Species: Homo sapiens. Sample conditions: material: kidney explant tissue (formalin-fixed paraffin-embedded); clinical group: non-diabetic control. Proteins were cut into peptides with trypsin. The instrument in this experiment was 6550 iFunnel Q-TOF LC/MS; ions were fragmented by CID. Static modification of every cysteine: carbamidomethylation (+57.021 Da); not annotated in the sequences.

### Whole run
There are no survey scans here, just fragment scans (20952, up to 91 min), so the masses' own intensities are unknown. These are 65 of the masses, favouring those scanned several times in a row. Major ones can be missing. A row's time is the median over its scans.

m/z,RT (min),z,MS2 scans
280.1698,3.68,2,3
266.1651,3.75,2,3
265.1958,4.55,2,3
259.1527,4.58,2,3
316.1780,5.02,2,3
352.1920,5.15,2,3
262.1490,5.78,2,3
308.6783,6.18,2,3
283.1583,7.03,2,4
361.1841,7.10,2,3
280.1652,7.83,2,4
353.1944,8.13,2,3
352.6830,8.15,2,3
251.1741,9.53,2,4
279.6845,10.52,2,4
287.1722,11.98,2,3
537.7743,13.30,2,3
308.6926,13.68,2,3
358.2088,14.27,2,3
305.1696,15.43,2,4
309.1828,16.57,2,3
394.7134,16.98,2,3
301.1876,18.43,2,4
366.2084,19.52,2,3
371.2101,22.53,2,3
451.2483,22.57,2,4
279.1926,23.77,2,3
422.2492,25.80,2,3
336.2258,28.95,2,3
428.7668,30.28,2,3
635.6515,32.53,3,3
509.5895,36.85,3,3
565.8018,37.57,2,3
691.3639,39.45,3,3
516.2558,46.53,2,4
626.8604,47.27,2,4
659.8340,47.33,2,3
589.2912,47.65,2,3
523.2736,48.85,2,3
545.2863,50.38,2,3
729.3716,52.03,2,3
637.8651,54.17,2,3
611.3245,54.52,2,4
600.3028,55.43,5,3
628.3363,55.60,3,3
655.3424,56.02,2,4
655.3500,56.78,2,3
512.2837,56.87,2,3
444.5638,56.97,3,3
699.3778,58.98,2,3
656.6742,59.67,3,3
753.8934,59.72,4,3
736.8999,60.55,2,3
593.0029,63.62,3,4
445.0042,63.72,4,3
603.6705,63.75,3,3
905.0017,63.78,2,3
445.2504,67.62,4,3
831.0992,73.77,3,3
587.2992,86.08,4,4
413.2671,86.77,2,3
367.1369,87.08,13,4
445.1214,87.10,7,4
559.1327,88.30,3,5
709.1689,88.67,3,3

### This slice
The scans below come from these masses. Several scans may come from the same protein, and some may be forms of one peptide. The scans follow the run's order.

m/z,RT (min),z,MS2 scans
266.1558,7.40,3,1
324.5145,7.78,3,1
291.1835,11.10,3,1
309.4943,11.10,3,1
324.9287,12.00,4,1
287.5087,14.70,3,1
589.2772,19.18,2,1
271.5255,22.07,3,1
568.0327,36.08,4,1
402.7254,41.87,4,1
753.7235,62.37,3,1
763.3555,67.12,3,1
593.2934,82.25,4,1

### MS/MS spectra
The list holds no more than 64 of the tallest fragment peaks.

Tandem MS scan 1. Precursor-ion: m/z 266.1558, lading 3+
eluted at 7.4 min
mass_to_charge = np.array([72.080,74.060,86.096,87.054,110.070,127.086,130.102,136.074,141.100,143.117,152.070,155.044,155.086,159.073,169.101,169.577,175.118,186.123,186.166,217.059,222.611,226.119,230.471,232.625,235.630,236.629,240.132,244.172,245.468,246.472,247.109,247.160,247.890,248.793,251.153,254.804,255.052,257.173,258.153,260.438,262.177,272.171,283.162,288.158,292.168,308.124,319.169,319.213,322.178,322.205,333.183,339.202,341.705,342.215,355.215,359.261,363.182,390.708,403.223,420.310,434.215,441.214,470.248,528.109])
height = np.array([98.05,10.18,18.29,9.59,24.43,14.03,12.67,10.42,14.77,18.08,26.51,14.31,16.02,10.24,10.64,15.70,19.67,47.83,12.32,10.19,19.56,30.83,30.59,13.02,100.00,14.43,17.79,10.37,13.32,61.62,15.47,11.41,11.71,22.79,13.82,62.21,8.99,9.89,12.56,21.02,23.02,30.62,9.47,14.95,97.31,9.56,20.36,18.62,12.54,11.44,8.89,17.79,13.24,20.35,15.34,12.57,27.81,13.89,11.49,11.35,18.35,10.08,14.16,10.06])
Putative peptide: NVLHSAR [85%]
Annotation: imm V (72.080) | imm L/I (86.096) | a1 (87.054) | imm H (110.070) | y1 (175.118) | a2 (186.123) | y4^2 (235.630) | y5-18^2 (283.162) | y5^2 (292.168) | y3 (333.183) | y6^2 (341.705) | y4 (470.248)

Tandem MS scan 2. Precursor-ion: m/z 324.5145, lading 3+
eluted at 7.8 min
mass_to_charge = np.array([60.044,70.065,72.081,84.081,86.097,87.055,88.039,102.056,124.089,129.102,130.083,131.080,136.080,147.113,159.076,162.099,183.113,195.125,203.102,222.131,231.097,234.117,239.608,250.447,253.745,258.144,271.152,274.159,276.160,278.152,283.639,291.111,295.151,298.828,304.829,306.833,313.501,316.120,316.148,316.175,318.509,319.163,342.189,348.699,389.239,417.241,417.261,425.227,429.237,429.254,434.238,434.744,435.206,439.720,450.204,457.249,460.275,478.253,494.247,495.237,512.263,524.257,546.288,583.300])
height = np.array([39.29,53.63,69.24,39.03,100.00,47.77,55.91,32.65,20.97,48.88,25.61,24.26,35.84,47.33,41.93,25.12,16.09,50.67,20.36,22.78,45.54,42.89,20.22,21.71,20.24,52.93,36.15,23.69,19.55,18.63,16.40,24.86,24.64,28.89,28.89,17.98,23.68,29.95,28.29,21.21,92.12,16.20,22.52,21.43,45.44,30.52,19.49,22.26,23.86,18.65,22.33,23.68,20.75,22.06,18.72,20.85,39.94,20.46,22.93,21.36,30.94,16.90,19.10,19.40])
Putative peptide: NRPGSALEK [99%]
Annotation: imm S (60.044) | imm P (70.065) | imm K-17 (84.081) | imm L/I (86.097) | a1 (87.055) | imm E (102.056) | y1-18 (129.102) | int. SA-28 (131.080) | b2^2 (136.080) | y1 (147.113) | int. SA (159.076) | y3^2 (195.125) | y4-17^2 (222.131) | y2-18 (258.144) | b2 (271.152) | y5^2 (274.159) | y2 (276.160) | b6-17^2 (283.639) | p-18^3 (318.509) | y7-18^2 (342.189) | b7^2 (348.699) | y3 (389.239) | b4 (425.227) | y4 (460.275) | b5-18 (494.247) | b5-17 (495.237) | b5 (512.263) | b6 (583.300)

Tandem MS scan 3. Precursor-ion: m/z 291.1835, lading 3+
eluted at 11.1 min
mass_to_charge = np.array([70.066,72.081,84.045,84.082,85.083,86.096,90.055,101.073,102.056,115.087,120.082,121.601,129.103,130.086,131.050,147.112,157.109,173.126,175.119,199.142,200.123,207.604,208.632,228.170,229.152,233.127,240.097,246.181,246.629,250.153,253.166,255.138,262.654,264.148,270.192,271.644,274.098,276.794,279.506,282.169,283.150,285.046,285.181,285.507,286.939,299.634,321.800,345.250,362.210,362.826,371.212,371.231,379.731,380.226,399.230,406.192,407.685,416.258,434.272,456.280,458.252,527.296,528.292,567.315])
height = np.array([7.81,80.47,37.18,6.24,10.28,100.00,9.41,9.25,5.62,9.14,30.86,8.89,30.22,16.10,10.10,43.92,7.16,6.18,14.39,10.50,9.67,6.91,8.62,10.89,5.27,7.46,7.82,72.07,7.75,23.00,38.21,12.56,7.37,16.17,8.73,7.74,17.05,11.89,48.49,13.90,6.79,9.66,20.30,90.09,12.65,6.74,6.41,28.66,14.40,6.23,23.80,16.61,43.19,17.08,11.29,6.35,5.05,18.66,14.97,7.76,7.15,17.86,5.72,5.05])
Putative peptide: LREQVVK [99%]
Annotation: imm V (72.081) | imm E-18 (84.045) | imm K-17 (84.082) | imm L/I (86.096) | imm E (102.056) | y1-18 (129.103) | y1-17 (130.086) | y1 (147.112) | y3^2 (173.126) | b3^2 (200.123) | y2-18 (228.170) | y2-17 (229.152) | y2 (246.181) | b2-17 (253.166) | b4^2 (264.148) | b2 (270.192) | p-18^3 (285.181) | p-17^3 (285.507) | y3 (345.250) | y6-17^2 (371.212) | y6^2 (379.731) | b3 (399.230) | y4-17 (456.280) | b4 (527.296)

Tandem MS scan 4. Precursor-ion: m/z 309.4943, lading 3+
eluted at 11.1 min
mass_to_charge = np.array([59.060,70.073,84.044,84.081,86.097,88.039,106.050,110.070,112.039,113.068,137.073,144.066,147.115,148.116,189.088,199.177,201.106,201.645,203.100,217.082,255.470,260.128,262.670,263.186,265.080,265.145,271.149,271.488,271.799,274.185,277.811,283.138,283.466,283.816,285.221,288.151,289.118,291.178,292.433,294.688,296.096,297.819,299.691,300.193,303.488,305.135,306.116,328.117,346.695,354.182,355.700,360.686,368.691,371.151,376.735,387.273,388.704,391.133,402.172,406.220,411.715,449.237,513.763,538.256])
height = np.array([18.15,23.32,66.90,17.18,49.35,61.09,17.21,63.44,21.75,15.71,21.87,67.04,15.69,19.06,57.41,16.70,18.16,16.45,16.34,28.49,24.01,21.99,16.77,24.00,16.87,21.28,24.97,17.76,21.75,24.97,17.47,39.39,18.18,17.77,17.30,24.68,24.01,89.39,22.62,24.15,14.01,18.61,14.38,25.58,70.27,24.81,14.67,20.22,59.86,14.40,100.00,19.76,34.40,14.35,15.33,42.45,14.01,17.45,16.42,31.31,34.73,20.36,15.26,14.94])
Putative peptide: DTEGHLVR [99%]
Annotation: imm E-18 (84.044) | imm L/I (86.097) | a1 (88.039) | imm H (110.070) | a2 (189.088) | b2 (217.082) | y4^2 (262.670) | y2 (274.185) | y5^2 (291.178) | p-18^3 (303.488) | b3-18 (328.117) | y6-18^2 (346.695) | y6^2 (355.700) | y3 (387.273) | y7^2 (406.220)

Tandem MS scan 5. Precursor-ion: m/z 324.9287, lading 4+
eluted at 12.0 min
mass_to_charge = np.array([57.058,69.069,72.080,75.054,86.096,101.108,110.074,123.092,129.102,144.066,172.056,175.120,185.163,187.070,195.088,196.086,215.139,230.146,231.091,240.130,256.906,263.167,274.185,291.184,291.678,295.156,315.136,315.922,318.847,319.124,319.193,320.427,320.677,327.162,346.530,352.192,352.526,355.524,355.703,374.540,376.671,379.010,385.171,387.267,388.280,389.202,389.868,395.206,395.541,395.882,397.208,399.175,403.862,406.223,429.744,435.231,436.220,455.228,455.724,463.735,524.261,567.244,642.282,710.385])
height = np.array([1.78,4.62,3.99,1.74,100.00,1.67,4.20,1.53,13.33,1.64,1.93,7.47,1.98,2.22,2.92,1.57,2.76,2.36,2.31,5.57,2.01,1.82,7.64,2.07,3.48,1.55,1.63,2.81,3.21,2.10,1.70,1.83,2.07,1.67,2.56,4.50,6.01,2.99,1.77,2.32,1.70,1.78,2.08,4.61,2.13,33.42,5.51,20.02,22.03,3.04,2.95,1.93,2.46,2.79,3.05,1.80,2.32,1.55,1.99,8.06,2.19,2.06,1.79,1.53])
Relative to scan 4, this peptide measures about 370.22 Da heavier. The peaks in common include that scan's y2, y3, y5^2, y6^2 and y7^2.
Putative peptide: IEKDTEGHLVR [99%]
Annotation: imm V (72.080) | imm L/I (86.096) | imm K (101.108) | imm H (110.074) | y1 (175.120) | int. EG (187.070) | int. GH (195.088) | a2 (215.139) | y2 (274.185) | y5^2 (291.184) | p-18^4 (320.427) | p-17^4 (320.677) | y9^3 (352.192) | y6^2 (355.703) | y3 (387.267) | y10^3 (395.206) | y10^3+i (395.541) | y7^2 (406.223) | y8-17^2 (455.228) | b8^2 (455.724) | y8^2 (463.735) | y6 (710.385)

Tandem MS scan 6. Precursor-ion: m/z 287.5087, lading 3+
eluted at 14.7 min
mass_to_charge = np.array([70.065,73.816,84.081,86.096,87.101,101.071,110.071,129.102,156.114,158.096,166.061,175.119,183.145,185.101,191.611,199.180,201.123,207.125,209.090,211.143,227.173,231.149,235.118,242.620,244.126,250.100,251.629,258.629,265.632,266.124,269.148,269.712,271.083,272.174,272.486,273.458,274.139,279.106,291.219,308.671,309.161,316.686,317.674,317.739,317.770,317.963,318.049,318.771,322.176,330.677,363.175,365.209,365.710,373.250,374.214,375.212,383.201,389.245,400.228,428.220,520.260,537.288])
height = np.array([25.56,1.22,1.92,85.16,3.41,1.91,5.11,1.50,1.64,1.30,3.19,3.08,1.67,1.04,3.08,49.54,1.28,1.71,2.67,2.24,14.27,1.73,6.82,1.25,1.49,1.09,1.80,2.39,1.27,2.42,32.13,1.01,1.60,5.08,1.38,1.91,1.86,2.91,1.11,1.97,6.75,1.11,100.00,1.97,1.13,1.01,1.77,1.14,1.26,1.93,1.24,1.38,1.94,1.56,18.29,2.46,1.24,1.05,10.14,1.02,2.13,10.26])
Putative peptide: LLPHQPR [99%]
Annotation: imm P (70.065) | imm L/I (86.096) | imm L/I+i (87.101) | imm Q (101.071) | imm H (110.071) | y1 (175.119) | a2 (199.180) | int. PH-28 (207.125) | int. LP (211.143) | b2 (227.173) | b4^2 (231.149) | int. PH (235.118) | int. HQ (266.124) | y4^2 (269.148) | y2 (272.174) | y5-17^2 (309.161) | y5^2 (317.674) | int. PHQ (363.175) | y6-17^2 (365.710) | y6^2 (374.214) | y3-17 (383.201) | y3 (400.228) | y4-17 (520.260) | y4 (537.288)

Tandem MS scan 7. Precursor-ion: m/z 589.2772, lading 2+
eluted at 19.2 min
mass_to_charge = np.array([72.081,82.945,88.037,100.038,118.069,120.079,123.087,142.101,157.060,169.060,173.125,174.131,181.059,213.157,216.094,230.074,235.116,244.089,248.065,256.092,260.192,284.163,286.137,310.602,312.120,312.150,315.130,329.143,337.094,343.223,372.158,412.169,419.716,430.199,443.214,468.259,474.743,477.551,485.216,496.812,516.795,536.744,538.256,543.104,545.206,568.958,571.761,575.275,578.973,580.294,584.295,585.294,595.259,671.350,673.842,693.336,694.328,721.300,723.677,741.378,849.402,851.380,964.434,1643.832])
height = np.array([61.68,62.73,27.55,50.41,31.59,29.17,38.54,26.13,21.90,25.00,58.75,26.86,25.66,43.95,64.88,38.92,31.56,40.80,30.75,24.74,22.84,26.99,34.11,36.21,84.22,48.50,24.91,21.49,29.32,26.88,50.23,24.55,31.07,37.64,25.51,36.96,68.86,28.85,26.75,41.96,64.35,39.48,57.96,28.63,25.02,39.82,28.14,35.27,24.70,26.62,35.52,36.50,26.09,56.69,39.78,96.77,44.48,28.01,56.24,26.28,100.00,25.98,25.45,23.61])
Putative peptide: NEAGIVSCTAR [25%]
Annotation: imm V (72.081) | a2 (216.094) | b2 (244.089) | b3 (315.130) | b4 (372.158) | b6 (584.295) | y6 (693.336)

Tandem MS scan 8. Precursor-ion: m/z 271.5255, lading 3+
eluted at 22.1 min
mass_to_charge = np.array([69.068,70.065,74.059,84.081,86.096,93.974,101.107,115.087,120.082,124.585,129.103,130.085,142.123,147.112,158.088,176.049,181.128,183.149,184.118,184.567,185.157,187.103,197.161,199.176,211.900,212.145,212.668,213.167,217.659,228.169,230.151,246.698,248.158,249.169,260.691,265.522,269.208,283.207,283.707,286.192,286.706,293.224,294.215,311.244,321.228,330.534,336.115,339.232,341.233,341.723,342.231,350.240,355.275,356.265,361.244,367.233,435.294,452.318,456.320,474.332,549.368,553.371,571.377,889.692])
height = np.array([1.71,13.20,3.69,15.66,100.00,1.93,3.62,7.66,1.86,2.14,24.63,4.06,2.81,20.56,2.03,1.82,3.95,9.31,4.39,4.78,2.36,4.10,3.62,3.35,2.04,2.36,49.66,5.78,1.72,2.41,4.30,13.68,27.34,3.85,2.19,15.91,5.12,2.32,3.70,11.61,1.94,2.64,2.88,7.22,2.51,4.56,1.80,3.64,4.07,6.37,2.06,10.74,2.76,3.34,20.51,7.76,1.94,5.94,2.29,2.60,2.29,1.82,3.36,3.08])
Putative peptide: LKPILTK [99%]
Annotation: imm P (70.065) | y1^2 (74.059) | imm K-17 (84.081) | imm L/I (86.096) | imm K (101.107) | y2^2 (124.585) | y1-18 (129.103) | y1-17 (130.085) | y1 (147.112) | y3^2 (181.128) | b4-18^2 (217.659) | y2-18 (230.151) | y2 (248.158) | p-18^3 (265.522) | b5^2 (283.207) | y5^2 (286.192) | a3 (311.244) | b3-18 (321.228) | b3 (339.232) | y6-18^2 (341.233) | y6-17^2 (341.723) | y6^2 (350.240) | y3 (361.244) | b4-17 (435.294) | b4 (452.318) | y4-18 (456.320) | y4 (474.332) | y5-18 (553.371) | y5 (571.377)

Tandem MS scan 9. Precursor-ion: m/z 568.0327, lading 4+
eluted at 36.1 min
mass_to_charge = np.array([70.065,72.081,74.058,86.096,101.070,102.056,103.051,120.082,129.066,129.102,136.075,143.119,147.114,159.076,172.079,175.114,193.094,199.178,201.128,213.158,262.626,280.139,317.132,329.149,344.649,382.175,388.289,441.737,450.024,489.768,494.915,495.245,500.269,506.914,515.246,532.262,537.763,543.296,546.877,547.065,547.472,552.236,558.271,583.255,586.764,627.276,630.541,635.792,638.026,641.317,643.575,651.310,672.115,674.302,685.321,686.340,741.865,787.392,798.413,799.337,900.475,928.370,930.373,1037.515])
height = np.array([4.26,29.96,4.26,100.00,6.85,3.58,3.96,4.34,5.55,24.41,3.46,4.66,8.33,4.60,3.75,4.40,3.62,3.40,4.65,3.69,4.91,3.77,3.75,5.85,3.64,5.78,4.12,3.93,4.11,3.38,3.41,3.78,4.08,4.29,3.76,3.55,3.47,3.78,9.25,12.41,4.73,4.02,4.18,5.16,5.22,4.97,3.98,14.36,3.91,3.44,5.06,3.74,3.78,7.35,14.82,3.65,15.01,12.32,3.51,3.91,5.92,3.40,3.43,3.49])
Putative peptide: KGGDQTSLLVVDKETDNMYR [90%]
Annotation: imm V (72.081) | imm T (74.058) | imm L/I (86.096) | imm Q (101.070) | imm Y (136.075) | int. LV (213.158) | b7-17^2 (329.149) | b9-18^2 (441.737) | y12^3 (494.915) | y12^3+i (495.245) | b10^2 (500.269) | y4 (583.255) | y10-17^2 (627.276) | y10^2 (635.792) | b7 (674.302) | y11^2 (685.321) | y12^2 (741.865) | b8 (787.392) | y13^2 (798.413) | y6 (799.337) | b9 (900.475) | y7 (928.370)

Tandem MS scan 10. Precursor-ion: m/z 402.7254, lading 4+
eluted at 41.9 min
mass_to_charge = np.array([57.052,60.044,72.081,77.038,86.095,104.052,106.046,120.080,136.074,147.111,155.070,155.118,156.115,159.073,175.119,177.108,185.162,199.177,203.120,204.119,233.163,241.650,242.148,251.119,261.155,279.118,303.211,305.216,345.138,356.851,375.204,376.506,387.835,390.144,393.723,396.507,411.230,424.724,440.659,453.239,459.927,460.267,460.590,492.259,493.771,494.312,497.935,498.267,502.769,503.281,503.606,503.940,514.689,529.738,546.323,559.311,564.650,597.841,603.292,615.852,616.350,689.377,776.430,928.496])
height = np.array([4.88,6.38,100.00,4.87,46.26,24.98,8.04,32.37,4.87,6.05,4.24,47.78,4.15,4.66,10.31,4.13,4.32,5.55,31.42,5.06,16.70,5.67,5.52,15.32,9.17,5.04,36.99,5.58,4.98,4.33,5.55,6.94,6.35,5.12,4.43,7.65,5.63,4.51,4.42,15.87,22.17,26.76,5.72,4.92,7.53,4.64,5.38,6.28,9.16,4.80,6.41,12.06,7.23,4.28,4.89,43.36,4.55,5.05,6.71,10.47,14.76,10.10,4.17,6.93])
Putative peptide: not identified

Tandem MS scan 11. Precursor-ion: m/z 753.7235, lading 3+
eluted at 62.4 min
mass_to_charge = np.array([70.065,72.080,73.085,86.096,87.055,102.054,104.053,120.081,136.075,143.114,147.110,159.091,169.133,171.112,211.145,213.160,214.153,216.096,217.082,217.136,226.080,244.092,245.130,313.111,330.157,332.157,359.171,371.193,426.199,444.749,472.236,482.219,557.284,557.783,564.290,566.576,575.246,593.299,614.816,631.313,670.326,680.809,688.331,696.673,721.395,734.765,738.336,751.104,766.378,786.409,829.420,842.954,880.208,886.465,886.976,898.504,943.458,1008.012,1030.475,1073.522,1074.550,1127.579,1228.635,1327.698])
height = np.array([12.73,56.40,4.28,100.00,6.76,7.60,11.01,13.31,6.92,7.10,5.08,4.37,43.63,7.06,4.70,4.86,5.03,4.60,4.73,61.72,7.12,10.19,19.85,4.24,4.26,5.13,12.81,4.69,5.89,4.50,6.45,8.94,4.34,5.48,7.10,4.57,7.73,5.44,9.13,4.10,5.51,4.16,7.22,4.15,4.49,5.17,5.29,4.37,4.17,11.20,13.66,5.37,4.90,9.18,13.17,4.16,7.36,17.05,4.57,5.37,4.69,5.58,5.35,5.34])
Putative peptide: LMNESLMLVTALNPHIGYDK [99%]
Annotation: imm P (70.065) | imm V (72.080) | imm V+i (73.085) | imm L/I (86.096) | imm N (87.055) | imm E (102.054) | imm M (104.053) | imm Y (136.075) | y1 (147.110) | int. IG (171.112) | int. LV (213.160) | int. NE-28 (216.096) | int. ES (217.082) | a2 (217.136) | int. NE-18 (226.080) | int. NE (244.092) | b2 (245.130) | b3 (359.171) | y8^2 (472.236) | y4 (482.219) | y10^2 (564.290) | b5 (575.246) | y11^2 (614.816) | b6-18 (670.326) | b6 (688.331) | y14^2 (786.409) | y7 (829.420) | y15^2 (842.954) | y16^2 (886.465) | y8 (943.458) | y18^2 (1008.012) | y19^2 (1073.522) | y10 (1127.579) | y11 (1228.635) | y12 (1327.698)

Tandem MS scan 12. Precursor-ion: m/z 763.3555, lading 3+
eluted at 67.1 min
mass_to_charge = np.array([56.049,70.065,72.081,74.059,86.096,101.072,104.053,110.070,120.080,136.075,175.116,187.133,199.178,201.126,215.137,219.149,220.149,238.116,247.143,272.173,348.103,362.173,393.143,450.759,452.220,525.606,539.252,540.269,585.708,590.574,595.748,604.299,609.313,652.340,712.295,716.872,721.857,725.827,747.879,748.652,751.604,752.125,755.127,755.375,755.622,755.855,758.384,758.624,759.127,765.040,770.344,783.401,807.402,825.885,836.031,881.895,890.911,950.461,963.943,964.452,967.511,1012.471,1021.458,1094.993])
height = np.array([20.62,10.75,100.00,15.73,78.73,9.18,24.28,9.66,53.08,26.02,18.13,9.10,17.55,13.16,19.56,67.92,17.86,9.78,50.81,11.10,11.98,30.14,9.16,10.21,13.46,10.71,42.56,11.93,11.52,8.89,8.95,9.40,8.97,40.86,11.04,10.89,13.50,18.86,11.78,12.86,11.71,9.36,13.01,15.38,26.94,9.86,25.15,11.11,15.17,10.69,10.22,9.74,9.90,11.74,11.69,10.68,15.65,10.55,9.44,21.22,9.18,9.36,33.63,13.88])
Putative peptide: VFDFELSSQDMTTLLSYNR with a sodium ion in place of a proton (+21.982 Da); the site is not settled [90%]
Annotation: imm V (72.081) | imm T (74.059) | imm L/I (86.096) | imm M (104.053) | imm F (120.080) | imm Y (136.075) | y1 (175.116) | int. TL (215.137) | a2 (219.149) | b2 (247.143) | b3 (362.173) | y3 (452.220) | y4 (539.252) | y5 (652.340) | y12^2 (725.827) | y14^2 (825.885) | y15-17^2 (881.895) | y16^2 (963.943) | y16^2+i (964.452) | y8 (967.511) | y17-18^2 (1012.471) | y17^2 (1021.458) | y18^2 (1094.993)

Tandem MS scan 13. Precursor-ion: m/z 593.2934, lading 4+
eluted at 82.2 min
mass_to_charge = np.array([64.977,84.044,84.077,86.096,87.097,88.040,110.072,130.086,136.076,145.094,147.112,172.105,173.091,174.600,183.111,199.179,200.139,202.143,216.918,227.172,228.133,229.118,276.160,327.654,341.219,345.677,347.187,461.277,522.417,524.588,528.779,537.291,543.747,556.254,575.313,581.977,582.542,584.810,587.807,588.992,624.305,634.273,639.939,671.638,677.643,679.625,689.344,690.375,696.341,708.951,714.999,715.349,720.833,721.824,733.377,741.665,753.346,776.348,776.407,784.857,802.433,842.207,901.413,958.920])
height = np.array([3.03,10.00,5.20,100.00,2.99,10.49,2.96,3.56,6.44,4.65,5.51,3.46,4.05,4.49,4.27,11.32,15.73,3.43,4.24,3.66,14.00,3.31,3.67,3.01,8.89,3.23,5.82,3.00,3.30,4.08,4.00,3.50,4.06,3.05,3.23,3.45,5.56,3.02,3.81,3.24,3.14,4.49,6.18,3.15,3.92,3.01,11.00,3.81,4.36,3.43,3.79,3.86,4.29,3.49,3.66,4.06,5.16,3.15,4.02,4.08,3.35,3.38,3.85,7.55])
Putative peptide: LNLLDLDYELAEQLDNIAEK with a potassium ion in place of a proton (+37.956 Da); the site is not settled [40%]
Annotation: imm E-18 (84.044) | imm L/I (86.096) | imm D (88.040) | y1-17 (130.086) | imm Y (136.076) | y1 (147.112) | a2 (200.139) | b2 (228.133) | int. LD (229.118) | y2 (276.160) | b3 (341.219) | y3 (347.187) | y6 (689.344) | y7 (802.433) | y15^2 (901.413) | y16^2 (958.920)

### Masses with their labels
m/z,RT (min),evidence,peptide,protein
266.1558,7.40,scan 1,NVLHSAR,FH
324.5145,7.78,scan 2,NRPGSALEK,UQCRC1
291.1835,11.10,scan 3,LREQVVK,AKR1B1
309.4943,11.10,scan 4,DTEGHLVR,PDZK1
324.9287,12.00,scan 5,IEKDTEGHLVR,PDZK1
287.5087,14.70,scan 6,LLPHQPR,PDZK1 (or a close relative)
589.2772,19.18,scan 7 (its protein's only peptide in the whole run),NEAGIVSCTAR (only a guess),"PALLD (or a close relative), if the peptide is right (rests on one peptide)"
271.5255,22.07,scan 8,LKPILTK,MME
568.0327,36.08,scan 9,KGGDQTSLLVVDKETDNMYR,PDZK1 (or a close relative)
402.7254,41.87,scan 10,no label,-
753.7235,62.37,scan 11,LMNESLMLVTALNPHIGYDK,FH
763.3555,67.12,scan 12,"VFDFELSSQDMTTLLSYNR plus a sodium ion in place of a proton (+21.982 Da), site not determined",AKR1B1
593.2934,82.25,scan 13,"LNLLDLDYELAEQLDNIAEK plus a potassium ion in place of a proton (+37.956 Da), site not determined (only a guess)","COL6A3, if the peptide is right"

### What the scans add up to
- Scans 1 and 11: 2 peptides of Fumarate hydratase, mitochondrial (FH, P07954). These scans cover residues 415-421 and 448-467 of its 510 residues.
- Scans 3 and 12: 2 peptides of Aldo-keto reductase family 1 member B1 (AKR1B1, P15121). These scans cover residues 63-69 and 276-294 of its 316 residues.
- Scans 4, 5, 6 and 9: 4 peptides of Na(+)/H(+) exchange regulatory cofactor NHE-RF3 (PDZK1, Q5T2W1). These scans cover residues 26-36, 236-242 and 310-329 of its 519 residues. 2 of the peptides could also come from a close relative.